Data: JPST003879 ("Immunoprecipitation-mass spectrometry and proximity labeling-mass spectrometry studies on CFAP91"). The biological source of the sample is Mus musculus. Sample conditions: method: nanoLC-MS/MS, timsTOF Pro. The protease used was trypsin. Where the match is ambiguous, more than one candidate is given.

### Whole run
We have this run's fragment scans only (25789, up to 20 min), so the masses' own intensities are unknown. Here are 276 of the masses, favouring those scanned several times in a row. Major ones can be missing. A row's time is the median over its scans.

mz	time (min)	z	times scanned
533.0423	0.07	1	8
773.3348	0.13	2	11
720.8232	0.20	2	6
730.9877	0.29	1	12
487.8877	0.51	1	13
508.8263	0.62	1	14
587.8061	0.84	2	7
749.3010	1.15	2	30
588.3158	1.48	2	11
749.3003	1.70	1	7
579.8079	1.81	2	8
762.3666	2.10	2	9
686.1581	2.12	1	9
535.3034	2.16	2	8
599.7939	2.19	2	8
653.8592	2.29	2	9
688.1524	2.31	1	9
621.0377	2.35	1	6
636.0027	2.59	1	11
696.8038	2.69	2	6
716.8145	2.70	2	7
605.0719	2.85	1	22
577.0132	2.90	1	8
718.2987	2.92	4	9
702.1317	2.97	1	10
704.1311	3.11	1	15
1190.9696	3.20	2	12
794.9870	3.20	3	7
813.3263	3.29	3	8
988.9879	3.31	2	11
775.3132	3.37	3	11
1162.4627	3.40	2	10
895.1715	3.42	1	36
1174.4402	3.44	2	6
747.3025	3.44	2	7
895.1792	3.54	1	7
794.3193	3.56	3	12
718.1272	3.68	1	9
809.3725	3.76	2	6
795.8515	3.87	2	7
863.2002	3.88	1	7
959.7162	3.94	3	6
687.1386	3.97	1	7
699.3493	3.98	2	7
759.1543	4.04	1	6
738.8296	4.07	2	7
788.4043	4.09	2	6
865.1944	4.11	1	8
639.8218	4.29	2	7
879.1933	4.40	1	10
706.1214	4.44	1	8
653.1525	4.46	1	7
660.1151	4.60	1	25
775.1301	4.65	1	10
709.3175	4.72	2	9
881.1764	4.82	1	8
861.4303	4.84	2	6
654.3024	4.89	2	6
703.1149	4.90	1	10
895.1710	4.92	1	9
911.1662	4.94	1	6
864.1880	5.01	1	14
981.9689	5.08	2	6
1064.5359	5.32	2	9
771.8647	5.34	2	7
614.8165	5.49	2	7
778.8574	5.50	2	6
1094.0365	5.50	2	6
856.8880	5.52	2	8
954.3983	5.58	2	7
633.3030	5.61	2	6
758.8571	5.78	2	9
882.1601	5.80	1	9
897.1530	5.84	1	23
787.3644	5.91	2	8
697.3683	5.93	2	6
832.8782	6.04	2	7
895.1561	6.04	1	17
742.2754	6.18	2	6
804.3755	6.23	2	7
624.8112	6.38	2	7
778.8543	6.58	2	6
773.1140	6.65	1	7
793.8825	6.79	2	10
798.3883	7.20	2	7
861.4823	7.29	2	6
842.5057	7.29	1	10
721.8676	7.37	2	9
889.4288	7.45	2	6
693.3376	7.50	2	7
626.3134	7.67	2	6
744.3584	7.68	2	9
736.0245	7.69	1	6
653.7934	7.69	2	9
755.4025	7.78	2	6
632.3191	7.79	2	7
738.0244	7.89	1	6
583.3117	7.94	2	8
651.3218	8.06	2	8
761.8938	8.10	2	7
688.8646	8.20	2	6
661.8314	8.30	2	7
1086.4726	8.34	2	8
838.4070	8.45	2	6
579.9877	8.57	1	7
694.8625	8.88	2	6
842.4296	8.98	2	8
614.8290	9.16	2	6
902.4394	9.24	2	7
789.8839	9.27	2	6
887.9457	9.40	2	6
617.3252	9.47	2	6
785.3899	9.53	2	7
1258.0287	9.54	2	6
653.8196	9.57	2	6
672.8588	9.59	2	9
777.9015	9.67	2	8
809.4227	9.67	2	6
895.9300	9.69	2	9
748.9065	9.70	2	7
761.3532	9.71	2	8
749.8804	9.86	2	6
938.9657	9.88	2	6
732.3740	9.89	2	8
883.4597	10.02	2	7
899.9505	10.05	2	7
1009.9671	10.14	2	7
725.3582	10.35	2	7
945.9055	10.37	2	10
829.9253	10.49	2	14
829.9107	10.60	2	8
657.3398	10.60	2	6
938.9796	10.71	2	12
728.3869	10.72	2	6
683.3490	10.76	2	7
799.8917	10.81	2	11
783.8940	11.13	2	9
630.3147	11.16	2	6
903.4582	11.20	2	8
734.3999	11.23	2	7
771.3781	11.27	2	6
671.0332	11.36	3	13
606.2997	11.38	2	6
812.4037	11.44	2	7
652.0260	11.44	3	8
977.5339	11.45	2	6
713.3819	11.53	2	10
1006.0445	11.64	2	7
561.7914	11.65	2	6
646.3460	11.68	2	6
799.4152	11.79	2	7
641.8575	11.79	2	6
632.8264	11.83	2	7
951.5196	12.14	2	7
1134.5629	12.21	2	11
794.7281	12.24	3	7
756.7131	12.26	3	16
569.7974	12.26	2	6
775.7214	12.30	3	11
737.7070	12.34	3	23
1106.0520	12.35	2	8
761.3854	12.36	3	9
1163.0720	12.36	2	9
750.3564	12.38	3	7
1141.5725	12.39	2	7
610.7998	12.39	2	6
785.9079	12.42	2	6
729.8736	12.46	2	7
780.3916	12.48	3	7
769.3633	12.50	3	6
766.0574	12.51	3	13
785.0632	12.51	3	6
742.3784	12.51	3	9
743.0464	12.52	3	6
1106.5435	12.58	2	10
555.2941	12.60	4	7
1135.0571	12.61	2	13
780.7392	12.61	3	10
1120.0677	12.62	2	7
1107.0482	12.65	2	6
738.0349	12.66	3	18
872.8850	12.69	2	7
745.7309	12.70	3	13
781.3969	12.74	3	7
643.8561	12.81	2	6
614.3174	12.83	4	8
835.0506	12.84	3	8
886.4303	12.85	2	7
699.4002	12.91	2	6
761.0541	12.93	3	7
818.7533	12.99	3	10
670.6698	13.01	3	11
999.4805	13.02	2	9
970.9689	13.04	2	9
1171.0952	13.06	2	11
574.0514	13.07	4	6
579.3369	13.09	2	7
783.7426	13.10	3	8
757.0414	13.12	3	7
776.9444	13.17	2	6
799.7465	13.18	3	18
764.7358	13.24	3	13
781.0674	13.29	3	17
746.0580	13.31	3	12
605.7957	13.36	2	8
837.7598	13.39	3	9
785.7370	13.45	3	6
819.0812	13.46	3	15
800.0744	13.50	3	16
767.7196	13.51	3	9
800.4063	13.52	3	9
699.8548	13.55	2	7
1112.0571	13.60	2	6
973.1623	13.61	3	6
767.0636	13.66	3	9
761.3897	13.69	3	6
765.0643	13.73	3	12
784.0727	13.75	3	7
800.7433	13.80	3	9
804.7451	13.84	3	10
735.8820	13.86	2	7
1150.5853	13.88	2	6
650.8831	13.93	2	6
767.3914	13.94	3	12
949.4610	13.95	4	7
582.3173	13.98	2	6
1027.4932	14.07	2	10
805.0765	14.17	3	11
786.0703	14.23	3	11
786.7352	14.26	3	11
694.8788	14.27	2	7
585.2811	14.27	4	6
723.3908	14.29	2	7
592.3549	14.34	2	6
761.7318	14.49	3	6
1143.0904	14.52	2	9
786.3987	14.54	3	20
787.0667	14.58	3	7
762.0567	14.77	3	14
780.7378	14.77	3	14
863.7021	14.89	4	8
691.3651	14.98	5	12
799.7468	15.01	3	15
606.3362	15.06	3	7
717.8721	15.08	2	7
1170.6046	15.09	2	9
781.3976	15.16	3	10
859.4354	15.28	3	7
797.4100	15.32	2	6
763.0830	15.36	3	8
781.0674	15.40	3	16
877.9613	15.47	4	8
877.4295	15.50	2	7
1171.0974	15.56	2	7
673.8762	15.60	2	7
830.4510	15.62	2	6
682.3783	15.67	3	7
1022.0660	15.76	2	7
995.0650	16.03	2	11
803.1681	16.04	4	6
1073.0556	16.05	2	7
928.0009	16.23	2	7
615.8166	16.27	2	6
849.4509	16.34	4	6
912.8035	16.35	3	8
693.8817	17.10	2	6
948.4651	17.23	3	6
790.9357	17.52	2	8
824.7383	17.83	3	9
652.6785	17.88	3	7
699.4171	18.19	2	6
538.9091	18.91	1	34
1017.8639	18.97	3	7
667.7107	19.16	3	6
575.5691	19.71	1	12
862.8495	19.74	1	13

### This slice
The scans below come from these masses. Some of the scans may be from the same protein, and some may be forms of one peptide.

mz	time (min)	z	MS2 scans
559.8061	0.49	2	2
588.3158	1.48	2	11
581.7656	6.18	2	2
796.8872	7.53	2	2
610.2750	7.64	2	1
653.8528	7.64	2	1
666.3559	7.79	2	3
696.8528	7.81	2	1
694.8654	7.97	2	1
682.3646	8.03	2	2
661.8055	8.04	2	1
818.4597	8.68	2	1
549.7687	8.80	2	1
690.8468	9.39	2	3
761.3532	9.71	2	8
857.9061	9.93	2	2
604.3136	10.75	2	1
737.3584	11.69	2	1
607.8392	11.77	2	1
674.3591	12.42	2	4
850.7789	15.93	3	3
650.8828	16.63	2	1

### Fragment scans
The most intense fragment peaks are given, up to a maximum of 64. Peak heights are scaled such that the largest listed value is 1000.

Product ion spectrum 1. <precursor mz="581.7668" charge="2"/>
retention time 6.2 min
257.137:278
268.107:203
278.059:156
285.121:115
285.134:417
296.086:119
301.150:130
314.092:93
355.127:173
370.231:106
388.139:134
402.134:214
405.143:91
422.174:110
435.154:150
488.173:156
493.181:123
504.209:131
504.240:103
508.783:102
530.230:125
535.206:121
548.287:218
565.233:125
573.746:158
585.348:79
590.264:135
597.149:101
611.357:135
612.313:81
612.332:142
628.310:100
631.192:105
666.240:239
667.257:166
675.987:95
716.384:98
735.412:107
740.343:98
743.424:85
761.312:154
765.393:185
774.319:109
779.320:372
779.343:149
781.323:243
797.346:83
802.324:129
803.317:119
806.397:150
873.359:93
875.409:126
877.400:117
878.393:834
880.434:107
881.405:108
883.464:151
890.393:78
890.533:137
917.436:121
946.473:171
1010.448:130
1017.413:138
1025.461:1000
Identified fragments:
* 257.14 = a2
* 285.13 = b2
* 405.14 = y3-NH3
* 422.17 = y3
* 612.31 = b5
* 666.24 = y5
* 761.31 = y6-H2O
* 779.32 = y6
* 878.39 = y7
* 1025.46 = y8
Likeliest peptide: HFVLDEC[Carbamidomethyl]DK [99%]
Source protein: ATP-dependent RNA helicase DDX39A (Ddx39a, Q8VDW0)

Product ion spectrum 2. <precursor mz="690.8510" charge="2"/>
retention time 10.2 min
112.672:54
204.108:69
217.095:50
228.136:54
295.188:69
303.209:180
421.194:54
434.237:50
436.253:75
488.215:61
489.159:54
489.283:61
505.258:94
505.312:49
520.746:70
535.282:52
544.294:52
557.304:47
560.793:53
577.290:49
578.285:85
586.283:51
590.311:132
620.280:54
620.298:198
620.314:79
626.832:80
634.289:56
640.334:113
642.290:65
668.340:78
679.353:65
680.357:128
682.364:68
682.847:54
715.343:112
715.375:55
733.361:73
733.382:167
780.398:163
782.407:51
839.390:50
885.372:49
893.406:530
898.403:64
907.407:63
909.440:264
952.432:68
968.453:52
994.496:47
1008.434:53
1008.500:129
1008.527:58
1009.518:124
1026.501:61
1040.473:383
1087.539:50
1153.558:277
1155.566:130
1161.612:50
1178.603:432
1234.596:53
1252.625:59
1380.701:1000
Identified fragments:
* 228.14 = b2
* 303.21 = y2
* 520.75 = y8²⁺
* 577.29 = y9²⁺
* 620.30 = y5
* 626.83 = y10²⁺
* 715.38 = y6-H2O
* 733.38 = y6
* 893.41 = y7
* 1040.47 = y8
* 1153.56 = y9
* 1252.63 = y10
Likeliest peptide: [Carbamidomethyl]-AVLFC[Carbamidomethyl]LSDDKR [85%]
Source protein: Cofilin-2 (Cfl2, P45591)

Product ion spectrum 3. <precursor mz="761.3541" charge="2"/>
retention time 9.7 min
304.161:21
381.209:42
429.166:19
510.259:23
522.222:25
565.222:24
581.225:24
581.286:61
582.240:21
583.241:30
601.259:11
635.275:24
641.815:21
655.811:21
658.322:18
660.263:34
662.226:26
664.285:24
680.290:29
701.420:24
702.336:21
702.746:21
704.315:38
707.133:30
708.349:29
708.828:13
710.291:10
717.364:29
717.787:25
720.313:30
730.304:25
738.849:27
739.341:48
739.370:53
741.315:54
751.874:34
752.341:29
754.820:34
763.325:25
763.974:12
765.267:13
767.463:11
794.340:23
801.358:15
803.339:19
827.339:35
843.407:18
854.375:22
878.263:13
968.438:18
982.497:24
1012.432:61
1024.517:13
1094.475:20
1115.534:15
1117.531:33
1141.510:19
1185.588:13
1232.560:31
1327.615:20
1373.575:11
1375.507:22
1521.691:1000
Identified fragments:
* 381.21 = y3
* 510.26 = y4
* 581.23 = b5
* 581.29 = y5
* 655.81 = y12-NH3²⁺
* 680.29 = b6
* 752.34 = parent-H2O²⁺
* 794.34 = b7
* 1012.43 = b9
* 1115.53 = y10
* 1141.51 = b10
* 1327.62 = y12
* 1521.69 = parent
Likeliest peptide: [Carbamidomethyl]-HPDSSVNFAEFSK [25%]; H[Carbamidomethyl]PDSSVNFAEFSK [10%]
The fragments leave the site open.
Source protein: High mobility group protein B2 (Hmgb2, P30681), if the peptide is right

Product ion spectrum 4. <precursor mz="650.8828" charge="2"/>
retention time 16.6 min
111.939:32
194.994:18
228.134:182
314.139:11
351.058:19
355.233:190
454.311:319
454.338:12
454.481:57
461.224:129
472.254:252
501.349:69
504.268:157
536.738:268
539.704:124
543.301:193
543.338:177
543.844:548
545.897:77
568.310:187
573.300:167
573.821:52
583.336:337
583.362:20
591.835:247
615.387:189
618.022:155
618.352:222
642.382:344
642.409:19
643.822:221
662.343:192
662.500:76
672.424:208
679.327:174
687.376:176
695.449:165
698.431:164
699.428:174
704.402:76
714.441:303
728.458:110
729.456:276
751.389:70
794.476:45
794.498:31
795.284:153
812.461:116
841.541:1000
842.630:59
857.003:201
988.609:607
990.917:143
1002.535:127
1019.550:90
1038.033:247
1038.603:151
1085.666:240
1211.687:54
Identified fragments:
* 355.23 = int. ILQ
* 472.25 = int. NPFI
* 501.35 = y4
* 543.34 = y9²⁺
* 573.30 = b5
* 615.39 = y5
* 642.38 = parent-NH3²⁺
* 728.46 = y6
* 841.54 = y7
* 988.61 = y8
* 1085.67 = y9
Likeliest peptide: TNPFILNILQK [99%]
Source protein: Leucine-rich repeat-containing protein 34 (Lrrc34, Q9DAM1)

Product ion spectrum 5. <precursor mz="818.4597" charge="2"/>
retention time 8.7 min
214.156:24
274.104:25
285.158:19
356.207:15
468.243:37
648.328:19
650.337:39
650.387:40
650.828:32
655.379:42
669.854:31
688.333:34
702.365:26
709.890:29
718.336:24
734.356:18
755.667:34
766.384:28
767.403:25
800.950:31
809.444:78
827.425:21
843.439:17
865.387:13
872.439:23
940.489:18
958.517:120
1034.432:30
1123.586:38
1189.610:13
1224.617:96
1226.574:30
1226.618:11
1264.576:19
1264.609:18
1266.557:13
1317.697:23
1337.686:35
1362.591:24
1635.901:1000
Identified fragments:
* 709.89 = b13²⁺
* 809.44 = parent-H2O²⁺
* 958.52 = y10
* 1224.62 = y12
* 1317.70 = b12
* 1337.69 = y13
* 1635.90 = parent
Likeliest peptide: [Carbamidomethyl]-IKIEHPGLSIGDTAK [35%]
Source protein: High mobility group protein B2 (Hmgb2, P30681), if the peptide is right

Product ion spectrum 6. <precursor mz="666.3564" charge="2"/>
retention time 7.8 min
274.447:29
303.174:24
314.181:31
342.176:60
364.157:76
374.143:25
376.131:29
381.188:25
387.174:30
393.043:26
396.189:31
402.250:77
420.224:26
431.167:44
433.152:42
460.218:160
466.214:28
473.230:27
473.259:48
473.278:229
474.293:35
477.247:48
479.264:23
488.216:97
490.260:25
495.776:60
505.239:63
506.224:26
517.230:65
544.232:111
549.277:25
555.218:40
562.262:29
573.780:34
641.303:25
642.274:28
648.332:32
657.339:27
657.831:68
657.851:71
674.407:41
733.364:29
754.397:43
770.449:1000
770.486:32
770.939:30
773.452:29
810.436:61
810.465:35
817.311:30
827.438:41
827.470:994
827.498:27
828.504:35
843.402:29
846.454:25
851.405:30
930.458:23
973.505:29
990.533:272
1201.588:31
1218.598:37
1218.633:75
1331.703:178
Identified fragments:
* 303.17 = y2
* 314.18 = a4
* 342.18 = b4
* 402.25 = y3
* 473.28 = y4
* 477.25 = a5
* 488.22 = b5-NH3
* 495.78 = y9²⁺
* 505.24 = b5
* 562.26 = b6
* 641.30 = b7-H2O
* 657.34 = parent-H2O²⁺
* 657.85 = parent-NH3²⁺
* 770.45 = y7
* 810.44 = y8-NH3
* 827.47 = y8
* 930.46 = b10
* 973.51 = y9-NH3
* 990.53 = y9
* 1201.59 = y12-NH3
* 1218.63 = y12
* 1331.70 = parent
Likeliest peptide: LGGNYGPTVAVQR [99%]
Source protein: Branched-chain-amino-acid aminotransferase, mitochondrial (Bcat2, O35855)

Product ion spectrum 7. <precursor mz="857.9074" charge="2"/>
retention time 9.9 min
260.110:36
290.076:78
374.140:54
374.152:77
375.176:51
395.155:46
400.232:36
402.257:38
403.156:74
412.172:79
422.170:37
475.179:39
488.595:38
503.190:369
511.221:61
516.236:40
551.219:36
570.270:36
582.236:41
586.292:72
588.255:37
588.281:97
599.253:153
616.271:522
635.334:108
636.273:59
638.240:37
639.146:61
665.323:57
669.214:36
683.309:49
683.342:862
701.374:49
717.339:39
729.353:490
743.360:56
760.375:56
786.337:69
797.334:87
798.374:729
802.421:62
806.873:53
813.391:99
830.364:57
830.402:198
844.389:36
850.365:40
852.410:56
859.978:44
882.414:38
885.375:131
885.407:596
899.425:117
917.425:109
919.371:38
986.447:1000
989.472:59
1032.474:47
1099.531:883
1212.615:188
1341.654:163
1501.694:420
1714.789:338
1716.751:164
Identified fragments:
* 290.08 = int. C[Carbamidomethyl]E
* 374.15 = b3
* 400.23 = y4
* 503.19 = b4
* 586.29 = y6
* 588.28 = a5
* 599.25 = b5-NH3
* 616.27 = b5
* 665.32 = y7-H2O
* 683.34 = y7
* 729.35 = b6
* 798.37 = y8
* 813.39 = b7-NH3
* 830.40 = b7
* 885.41 = y9
* 899.43 = b8-H2O
* 917.43 = b8
* 986.45 = y10
* 1032.47 = b9
* 1099.53 = y11
* 1212.62 = y12
* 1341.65 = y13
* 1501.69 = y14
* 1714.79 = parent
Likeliest peptide: NVC[Carbamidomethyl]EILTSDPEGGPAR [99%]
Source protein: Ropporin-1-like protein (Ropn1l, Q9EQ00)

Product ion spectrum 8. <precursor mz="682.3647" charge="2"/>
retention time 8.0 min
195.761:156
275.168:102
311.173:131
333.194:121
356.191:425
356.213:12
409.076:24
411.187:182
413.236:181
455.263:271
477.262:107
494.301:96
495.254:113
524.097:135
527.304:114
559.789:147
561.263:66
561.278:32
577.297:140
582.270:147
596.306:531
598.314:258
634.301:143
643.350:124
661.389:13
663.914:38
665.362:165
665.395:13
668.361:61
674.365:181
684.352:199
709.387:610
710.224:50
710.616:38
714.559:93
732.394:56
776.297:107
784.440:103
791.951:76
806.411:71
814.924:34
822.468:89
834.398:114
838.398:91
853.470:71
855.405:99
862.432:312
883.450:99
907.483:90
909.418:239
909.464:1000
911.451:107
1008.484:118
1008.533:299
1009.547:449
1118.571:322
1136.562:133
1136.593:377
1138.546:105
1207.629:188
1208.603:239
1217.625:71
Identified fragments:
* 275.17 = y2
* 356.19 = b3
* 413.24 = int. VAEI
* 455.26 = b4
* 495.25 = y4
* 559.79 = y10-H2O²⁺
* 596.31 = y5
* 709.39 = y6
* 909.46 = y8
* 1008.53 = y9
* 1118.57 = y10-H2O
* 1136.59 = y10
* 1207.63 = y11
* 1217.63 = b11
Likeliest peptide: [Carbamidomethyl]-VAQVAEITYGQK [85%]
Source protein: Erlin-2 (Erlin2, Q8BFZ9)

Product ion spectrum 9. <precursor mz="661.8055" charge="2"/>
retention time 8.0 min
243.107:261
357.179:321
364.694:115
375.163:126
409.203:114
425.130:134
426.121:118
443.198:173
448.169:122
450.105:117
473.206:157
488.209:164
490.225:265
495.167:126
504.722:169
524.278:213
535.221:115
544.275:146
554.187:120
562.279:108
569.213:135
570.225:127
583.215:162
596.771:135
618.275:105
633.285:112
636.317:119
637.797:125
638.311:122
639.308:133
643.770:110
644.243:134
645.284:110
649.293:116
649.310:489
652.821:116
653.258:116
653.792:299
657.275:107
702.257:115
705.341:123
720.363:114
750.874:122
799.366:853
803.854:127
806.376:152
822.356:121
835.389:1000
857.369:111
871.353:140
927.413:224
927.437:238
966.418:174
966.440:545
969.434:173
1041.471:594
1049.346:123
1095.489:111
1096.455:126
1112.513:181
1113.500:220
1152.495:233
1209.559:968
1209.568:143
Identified fragments:
* 357.18 = b3
* 409.20 = y7-H2O²⁺
* 488.21 = b4
* 544.28 = y5-H2O
* 562.28 = y5
* 649.31 = y6
* 835.39 = y7
* 966.44 = y8
* 1095.49 = y9
* 1152.50 = y10
Likeliest peptide: [Carbamidomethyl]-LGEMWSEQSAK [85%]
Source protein: High mobility group protein B2 (Hmgb2, P30681)

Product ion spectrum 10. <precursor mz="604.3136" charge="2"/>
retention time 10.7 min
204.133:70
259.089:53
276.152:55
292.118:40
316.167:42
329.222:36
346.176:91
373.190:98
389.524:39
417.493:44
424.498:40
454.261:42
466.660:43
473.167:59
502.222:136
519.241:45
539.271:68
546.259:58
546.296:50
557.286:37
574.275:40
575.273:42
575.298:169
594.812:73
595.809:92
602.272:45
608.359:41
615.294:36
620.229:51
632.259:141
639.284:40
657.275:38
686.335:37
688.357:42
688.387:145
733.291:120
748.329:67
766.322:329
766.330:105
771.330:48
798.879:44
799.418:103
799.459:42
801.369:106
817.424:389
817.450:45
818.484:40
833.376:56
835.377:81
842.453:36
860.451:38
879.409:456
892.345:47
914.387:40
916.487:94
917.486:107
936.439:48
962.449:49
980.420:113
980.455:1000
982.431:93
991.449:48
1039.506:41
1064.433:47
Identified fragments:
* 276.15 = y2
* 373.19 = b3-H2O
* 502.22 = b4-H2O
* 557.29 = y5-H2O
* 575.30 = y5
* 686.34 = b6-H2O
* 688.39 = y6
* 799.42 = y7-H2O
* 801.37 = b7-H2O
* 817.42 = y7
* 916.49 = y8
* 917.49 = y8+i
Likeliest peptide: QYVELADLEK [99%]
Source protein: Ropporin-1-like protein (Ropn1l, Q9EQ00)

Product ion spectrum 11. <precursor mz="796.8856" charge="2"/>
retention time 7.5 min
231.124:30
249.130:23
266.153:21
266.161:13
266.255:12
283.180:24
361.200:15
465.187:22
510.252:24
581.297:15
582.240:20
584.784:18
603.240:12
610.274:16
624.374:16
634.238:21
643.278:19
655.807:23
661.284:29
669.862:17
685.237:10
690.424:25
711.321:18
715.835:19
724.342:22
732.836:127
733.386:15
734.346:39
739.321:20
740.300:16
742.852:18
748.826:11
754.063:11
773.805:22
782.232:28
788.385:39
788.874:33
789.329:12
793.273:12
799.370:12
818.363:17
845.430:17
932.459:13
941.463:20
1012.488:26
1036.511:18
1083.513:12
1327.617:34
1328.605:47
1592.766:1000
Identified fragments:
* 249.13 = b2-NH3
* 266.16 = b2
* 510.25 = y4
* 581.30 = y5
* 655.81 = y12-NH3²⁺
* 711.32 = y6-NH3
* 724.34 = y13-NH3²⁺
* 732.84 = y13²⁺
* 734.35 = b7-NH3
* 788.39 = parent-NH3²⁺
* 941.46 = y8
* 1012.49 = b9
* 1083.51 = b10
* 1327.62 = y12
* 1592.77 = parent
Likeliest peptide: KHPDSSVNFAEFSK [90%]
Source protein: High mobility group protein B2 (Hmgb2, P30681)

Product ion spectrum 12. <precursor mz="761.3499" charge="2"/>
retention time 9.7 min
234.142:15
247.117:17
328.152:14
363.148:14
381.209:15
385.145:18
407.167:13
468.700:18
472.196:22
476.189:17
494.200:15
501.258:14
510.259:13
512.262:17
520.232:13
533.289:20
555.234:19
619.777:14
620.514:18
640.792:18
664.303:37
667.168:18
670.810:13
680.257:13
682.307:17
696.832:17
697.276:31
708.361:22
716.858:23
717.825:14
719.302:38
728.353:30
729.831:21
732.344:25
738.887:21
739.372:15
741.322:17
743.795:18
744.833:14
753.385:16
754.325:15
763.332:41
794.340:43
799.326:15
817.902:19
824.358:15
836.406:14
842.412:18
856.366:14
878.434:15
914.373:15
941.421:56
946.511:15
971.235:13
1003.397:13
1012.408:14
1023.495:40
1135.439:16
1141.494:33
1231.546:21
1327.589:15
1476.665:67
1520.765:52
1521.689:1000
Identified fragments:
* 234.14 = y2
* 381.21 = y3
* 407.17 = b3
* 476.19 = b4-H2O
* 494.20 = b4
* 510.26 = y4
* 664.30 = y12²⁺
* 728.35 = y6
* 794.34 = b7
* 842.41 = y7
* 941.42 = b8
* 1141.49 = b10
* 1521.69 = parent
Likeliest peptide: [Carbamidomethyl]-HPDSSVNFAEFSK [30%]; H[Carbamidomethyl]PDSSVNFAEFSK [5%]
The fragments leave the site open.
Source protein: High mobility group protein B2 (Hmgb2, P30681), if the peptide is right

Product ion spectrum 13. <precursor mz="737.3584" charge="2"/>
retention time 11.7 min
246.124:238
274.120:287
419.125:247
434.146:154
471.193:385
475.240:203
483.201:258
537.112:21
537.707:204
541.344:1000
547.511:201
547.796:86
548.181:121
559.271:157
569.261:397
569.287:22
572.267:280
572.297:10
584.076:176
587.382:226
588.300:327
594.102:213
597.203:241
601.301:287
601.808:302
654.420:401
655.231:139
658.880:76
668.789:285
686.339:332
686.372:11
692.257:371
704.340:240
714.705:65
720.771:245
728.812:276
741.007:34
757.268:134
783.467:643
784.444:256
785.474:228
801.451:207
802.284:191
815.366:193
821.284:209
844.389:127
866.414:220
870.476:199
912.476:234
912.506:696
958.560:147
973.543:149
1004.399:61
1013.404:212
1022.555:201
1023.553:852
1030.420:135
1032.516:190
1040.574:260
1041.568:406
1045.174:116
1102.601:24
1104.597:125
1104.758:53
Identified fragments:
* 246.12 = a2
* 274.12 = b2
* 434.15 = b3
* 541.34 = y5
* 654.42 = y6
* 783.47 = y7
* 802.28 = b6-H2O
* 912.51 = y8
* 1013.40 = b8-NH3
* 1022.56 = y9-H2O
* 1023.55 = y9-NH3
* 1030.42 = b8
* 1040.57 = y9
Likeliest peptide: SWC[Carbamidomethyl]QEELPVAVR [99%]
Source protein: Stalled ribosome sensor GCN1 (Gcn1, E9PVA8)

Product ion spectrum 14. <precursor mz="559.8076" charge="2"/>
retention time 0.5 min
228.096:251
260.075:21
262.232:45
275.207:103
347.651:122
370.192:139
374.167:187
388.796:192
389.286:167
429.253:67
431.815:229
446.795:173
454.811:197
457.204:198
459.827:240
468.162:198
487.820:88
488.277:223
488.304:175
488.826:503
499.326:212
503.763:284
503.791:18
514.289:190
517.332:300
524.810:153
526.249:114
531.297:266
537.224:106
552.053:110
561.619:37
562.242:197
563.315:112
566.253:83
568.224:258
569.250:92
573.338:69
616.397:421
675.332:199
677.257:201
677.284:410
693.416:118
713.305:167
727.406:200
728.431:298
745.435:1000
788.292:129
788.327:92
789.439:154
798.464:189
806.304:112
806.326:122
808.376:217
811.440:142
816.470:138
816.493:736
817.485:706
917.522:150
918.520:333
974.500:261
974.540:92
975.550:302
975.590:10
Identified fragments:
* 275.21 = y2
* 374.17 = b5
* 499.33 = y4-H2O
* 517.33 = y4
* 531.30 = y10²⁺
* 616.40 = y5
* 713.31 = b8-H2O
* 728.43 = y6-NH3
* 745.44 = y6
* 798.46 = y7-H2O
* 816.49 = y7
* 917.52 = y8
* 974.54 = y9
Likeliest peptide: GSGTAEVELKK [99%]
Source protein: Pyruvate kinase PKM (Pkm, P52480)

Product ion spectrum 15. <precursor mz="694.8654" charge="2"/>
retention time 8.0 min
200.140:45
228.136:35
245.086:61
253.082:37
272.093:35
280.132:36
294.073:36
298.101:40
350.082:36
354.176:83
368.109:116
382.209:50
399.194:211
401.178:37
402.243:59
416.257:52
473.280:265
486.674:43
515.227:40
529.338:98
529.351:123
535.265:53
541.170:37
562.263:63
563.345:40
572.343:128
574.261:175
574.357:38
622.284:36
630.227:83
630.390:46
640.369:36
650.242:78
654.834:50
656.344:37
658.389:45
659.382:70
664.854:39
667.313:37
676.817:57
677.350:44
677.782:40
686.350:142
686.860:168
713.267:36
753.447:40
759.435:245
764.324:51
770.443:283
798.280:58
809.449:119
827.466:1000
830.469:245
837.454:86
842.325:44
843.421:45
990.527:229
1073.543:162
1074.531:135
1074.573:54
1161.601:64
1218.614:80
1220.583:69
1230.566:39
Against scan 6, the neutral mass is about 57.02 Da heavier. Recurring here: scan 6's y3, y4, y7, y8, y9 and y12. Shifted by that mass: that scan's b4 to 399.19, b5 to 562.26.
Identified fragments:
* 200.14 = a2
* 228.14 = b2
* 399.19 = b4
* 402.24 = y3
* 473.28 = y4
* 562.26 = b5
* 572.34 = y5
* 686.35 = parent-NH3²⁺
* 770.44 = y7
* 809.45 = y8-H2O
* 827.47 = y8
* 990.53 = y9
* 1161.60 = y11
* 1218.61 = y12
Likeliest peptide: [Carbamidomethyl]-LGGNYGPTVAVQR [75%]
Source protein: Branched-chain-amino-acid aminotransferase, mitochondrial (Bcat2, O35855), if the peptide is right

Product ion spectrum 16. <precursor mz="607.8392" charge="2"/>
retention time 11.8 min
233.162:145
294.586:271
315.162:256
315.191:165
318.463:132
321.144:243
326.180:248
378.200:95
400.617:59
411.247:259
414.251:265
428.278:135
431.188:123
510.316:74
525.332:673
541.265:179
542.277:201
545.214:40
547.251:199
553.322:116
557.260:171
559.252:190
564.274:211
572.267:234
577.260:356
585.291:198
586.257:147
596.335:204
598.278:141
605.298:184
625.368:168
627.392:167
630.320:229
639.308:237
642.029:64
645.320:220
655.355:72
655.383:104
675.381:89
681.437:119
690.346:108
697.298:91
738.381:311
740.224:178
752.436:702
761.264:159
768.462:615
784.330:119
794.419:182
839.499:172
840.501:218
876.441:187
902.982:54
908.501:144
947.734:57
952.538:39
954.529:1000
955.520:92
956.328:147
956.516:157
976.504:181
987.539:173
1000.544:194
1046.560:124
Identified fragments:
* 233.16 = a2
* 411.25 = y9-H2O²⁺
* 525.33 = y5
* 681.44 = y7
* 690.35 = b7
* 768.46 = y8
* 839.50 = y9
* 954.53 = y10
Likeliest peptide: LFDASGVPIPAK [90%]
Source protein: Nephrocystin-1 (Nphp1, Q9QY53)

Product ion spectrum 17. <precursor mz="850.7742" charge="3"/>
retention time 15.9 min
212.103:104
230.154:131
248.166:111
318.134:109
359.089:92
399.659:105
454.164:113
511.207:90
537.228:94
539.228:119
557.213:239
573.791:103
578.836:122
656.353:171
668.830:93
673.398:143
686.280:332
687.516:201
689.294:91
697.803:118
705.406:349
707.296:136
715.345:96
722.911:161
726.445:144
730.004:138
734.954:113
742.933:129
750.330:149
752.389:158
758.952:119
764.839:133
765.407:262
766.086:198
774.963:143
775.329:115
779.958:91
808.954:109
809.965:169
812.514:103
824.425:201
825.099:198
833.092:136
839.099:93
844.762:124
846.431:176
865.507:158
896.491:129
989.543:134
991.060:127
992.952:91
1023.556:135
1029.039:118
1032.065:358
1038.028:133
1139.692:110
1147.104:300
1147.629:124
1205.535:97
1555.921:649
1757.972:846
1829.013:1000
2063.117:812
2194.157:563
Identified fragments:
* 230.15 = y2-H2O
* 557.21 = b5-H2O
* 673.40 = y12²⁺
* 775.33 = b7-H2O
* 844.76 = parent-H2O³⁺
* 1023.56 = y19-NH3²⁺
* 1032.07 = y19²⁺
* 1038.03 = b19²⁺
* 1147.10 = y21²⁺
* 1205.54 = b11
* 1555.92 = y14
* 1757.97 = y16
* 1829.01 = y17
* 2063.12 = y19
Likeliest peptide: [Carbamidomethyl]-EATESFASDPILYRPVAVALDTK [25%]; E[Carbamidomethyl]ATESFASDPILYRPVAVALDTK [10%]
The fragments leave the site open.
Source protein: Pyruvate kinase PKM (Pkm, P52480), if the peptide is right

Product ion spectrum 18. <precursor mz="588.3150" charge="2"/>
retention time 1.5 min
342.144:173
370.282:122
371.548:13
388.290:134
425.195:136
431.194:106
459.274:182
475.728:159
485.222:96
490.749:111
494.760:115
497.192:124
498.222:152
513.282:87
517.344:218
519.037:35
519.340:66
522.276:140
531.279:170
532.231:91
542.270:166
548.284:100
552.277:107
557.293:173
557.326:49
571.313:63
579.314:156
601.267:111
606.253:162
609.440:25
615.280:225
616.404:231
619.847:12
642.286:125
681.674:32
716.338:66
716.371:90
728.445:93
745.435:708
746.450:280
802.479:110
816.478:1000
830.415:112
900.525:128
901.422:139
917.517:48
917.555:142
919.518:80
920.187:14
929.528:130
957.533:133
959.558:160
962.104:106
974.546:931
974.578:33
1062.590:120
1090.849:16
Identified fragments: nothing assigned
Likeliest peptide: none found

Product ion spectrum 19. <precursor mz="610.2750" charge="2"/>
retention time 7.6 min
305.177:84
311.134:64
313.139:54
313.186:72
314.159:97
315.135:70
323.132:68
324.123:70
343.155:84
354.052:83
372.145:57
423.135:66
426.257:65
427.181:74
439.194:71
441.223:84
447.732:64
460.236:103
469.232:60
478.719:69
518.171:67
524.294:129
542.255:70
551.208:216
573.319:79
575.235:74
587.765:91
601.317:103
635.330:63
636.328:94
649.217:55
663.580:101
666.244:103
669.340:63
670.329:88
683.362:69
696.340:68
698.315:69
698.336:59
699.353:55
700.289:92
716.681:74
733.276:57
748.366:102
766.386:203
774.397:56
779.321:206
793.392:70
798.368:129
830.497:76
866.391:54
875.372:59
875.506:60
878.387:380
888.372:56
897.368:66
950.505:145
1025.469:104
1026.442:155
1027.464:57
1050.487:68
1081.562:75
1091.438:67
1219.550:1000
Against scan 1, the neutral mass is about 57.02 Da heavier. Recurring here: scan 1's y5, y6, y7 and y8. Shifted by that mass: that scan's b5 to 669.34.
Identified fragments:
* 314.16 = a2
* 441.22 = b3
* 551.21 = y4
* 649.22 = y5-NH3
* 666.24 = y5
* 669.34 = b5
* 779.32 = y6
* 798.37 = b6
* 878.39 = y7
* 1025.47 = y8
Likeliest peptide: [Carbamidomethyl]-HFVLDEC[Carbamidomethyl]DK [75%]; H[Carbamidomethyl]FVLDEC[Carbamidomethyl]DK [10%]
The fragments leave the site open.
Source protein: ATP-dependent RNA helicase DDX39A (Ddx39a, Q8VDW0)

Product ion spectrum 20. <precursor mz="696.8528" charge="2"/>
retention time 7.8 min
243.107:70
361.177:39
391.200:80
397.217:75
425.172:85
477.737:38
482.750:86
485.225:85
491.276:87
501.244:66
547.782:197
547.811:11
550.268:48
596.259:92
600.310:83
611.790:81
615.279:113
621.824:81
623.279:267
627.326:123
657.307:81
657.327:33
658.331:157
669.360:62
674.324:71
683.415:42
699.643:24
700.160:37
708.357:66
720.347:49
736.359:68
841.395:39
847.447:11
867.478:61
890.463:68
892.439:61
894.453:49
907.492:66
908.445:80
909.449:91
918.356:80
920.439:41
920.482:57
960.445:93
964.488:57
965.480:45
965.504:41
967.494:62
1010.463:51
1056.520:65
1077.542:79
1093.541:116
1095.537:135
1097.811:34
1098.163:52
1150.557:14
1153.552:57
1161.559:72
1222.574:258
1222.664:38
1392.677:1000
Identified fragments:
* 482.75 = y8²⁺
* 501.24 = y3
* 600.31 = y4
* 611.79 = y10²⁺
* 623.28 = b5
* 657.33 = y5
* 736.36 = b6
* 890.46 = y7-NH3
* 892.44 = b8
* 907.49 = y7
* 964.49 = y8
* 1093.54 = y9
* 1222.57 = y10
* 1392.68 = parent
Likeliest peptide: [Carbamidomethyl]-IEEGHIGVYYR [85%]
Source protein: Erlin-2 (Erlin2, Q8BFZ9)

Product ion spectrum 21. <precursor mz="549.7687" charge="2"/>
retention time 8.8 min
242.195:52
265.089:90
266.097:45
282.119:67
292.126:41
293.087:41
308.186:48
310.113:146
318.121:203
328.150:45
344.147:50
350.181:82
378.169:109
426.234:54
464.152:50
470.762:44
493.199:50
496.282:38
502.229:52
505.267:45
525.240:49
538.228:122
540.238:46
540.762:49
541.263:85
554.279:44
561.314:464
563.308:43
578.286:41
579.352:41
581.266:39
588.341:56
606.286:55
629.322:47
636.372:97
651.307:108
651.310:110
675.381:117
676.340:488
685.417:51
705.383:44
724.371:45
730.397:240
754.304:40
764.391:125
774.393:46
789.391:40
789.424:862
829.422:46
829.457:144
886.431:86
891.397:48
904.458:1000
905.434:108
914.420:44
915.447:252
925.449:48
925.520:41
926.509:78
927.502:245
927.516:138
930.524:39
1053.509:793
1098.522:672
Identified fragments:
* 282.12 = a2
* 310.11 = b2
* 318.12 = y2-NH3
* 502.23 = int. DLIC[Carbamidomethyl]
* 538.23 = b4
* 540.76 = parent-H2O²⁺
* 541.26 = parent-NH3²⁺
* 561.31 = y4
* 651.31 = b5
* 676.34 = y5
* 764.39 = b6
* 789.42 = y6
* 886.43 = y7-H2O
* 904.46 = y7
Likeliest peptide: [Carbamidomethyl]-HDLDLIC[Carbamidomethyl]R [70%]; H[Carbamidomethyl]DLDLIC[Carbamidomethyl]R [20%]
The fragments leave the site open.
Source protein: Serine/threonine-protein phosphatase PP1-gamma catalytic subunit (Ppp1cc, P63087) (or a close relative)

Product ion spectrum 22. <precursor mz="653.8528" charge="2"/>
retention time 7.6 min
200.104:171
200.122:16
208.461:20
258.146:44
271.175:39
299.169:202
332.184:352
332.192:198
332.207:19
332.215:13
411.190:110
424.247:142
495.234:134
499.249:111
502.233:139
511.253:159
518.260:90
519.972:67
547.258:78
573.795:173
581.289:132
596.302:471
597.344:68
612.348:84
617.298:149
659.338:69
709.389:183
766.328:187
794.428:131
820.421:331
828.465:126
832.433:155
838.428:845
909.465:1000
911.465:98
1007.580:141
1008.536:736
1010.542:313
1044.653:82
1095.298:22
Compared with scan 8, the neutral mass is about 57.02 Da lighter. Recurring here: scan 8's y5, y6, y8 and y9. Moved by the same mass: scan 8's b3 to 299.17.
Identified fragments:
* 200.10 = int. AQ
* 258.15 = y2-NH3
* 271.18 = a3
* 299.17 = b3
* 332.19 = y3
* 581.29 = b6-NH3
* 596.30 = y5
* 709.39 = y6
* 820.42 = y7-H2O
* 838.43 = y7
* 909.47 = y8
* 1008.54 = y9
Likeliest peptide: VAQVAEITYGQK [99%]
Source protein: Erlin-2 (Erlin2, Q8BFZ9)

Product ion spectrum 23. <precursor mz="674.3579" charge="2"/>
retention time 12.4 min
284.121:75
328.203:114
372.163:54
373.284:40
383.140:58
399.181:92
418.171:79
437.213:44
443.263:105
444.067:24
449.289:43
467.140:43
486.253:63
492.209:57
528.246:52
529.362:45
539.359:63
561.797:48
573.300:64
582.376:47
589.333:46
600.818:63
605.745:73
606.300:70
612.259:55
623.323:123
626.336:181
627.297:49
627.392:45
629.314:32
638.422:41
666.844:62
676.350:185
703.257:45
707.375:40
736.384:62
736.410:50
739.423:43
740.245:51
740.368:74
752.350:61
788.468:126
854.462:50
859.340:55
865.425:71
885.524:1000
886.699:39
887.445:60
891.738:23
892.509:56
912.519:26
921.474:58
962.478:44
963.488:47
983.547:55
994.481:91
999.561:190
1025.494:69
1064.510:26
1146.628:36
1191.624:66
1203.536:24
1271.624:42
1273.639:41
Identified fragments:
* 373.28 = y3
* 443.26 = y8²⁺
* 788.47 = y7
* 859.34 = b8-NH3
* 885.52 = y8
* 999.56 = y9
* 1146.63 = y10
Likeliest peptide: SNFNPC[Carbamidomethyl]VGVLIK [99%]
Source protein: Probable inactive serine protease 37 (Prss37, Q9DAA4)

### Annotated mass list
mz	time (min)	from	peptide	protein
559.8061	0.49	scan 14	GSGTAEVELKK	Pkm
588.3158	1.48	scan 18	no label	-
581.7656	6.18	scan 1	HFVLDEC[Carbamidomethyl]DK	Ddx39a
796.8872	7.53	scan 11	KHPDSSVNFAEFSK	Hmgb2
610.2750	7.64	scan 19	[Carbamidomethyl]-HFVLDEC[Carbamidomethyl]DK (site uncertain)	Ddx39a
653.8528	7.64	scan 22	VAQVAEITYGQK	Erlin2
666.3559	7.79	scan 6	LGGNYGPTVAVQR	Bcat2
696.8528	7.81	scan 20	[Carbamidomethyl]-IEEGHIGVYYR	Erlin2
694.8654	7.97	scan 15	[Carbamidomethyl]-LGGNYGPTVAVQR (uncertain)	Bcat2, if the peptide is right
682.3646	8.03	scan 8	[Carbamidomethyl]-VAQVAEITYGQK	Erlin2
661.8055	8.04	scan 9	[Carbamidomethyl]-LGEMWSEQSAK	Hmgb2
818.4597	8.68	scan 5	[Carbamidomethyl]-IKIEHPGLSIGDTAK (only a guess)	Hmgb2, if the peptide is right
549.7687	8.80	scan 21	[Carbamidomethyl]-HDLDLIC[Carbamidomethyl]R (site uncertain)	Ppp1cc (or a close relative)
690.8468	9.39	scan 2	[Carbamidomethyl]-AVLFC[Carbamidomethyl]LSDDKR	Cfl2
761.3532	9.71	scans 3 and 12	[Carbamidomethyl]-HPDSSVNFAEFSK (only a guess)	Hmgb2, if the peptide is right
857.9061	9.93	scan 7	NVC[Carbamidomethyl]EILTSDPEGGPAR	Ropn1l
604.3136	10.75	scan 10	QYVELADLEK	Ropn1l
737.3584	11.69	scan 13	SWC[Carbamidomethyl]QEELPVAVR	Gcn1
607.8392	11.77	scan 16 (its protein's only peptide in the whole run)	LFDASGVPIPAK	Nphp1 (rests on one peptide)
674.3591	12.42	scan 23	SNFNPC[Carbamidomethyl]VGVLIK	Prss37
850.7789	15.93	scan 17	[Carbamidomethyl]-EATESFASDPILYRPVAVALDTK (only a guess)	Pkm, if the peptide is right
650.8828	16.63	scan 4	TNPFILNILQK	Lrrc34

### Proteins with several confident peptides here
- Scans 7 and 10: 2 peptides of Ropporin-1-like protein (Ropn1l, Q9EQ00). These scans cover residues 90-99 and 147-162 of its 218 residues.
- Scans 8, 20 and 22: 2 peptides of Erlin-2 (Erlin2, Q8BFZ9). These scans cover residues 26-36 and 221-232 of its 340 residues.
- Scans 9 and 11: 2 peptides of High mobility group protein B2 (Hmgb2, P30681). These scans cover residues 30-43 and 129-139 of its 210 residues. Scans 3, 5 and 12 may belong here too.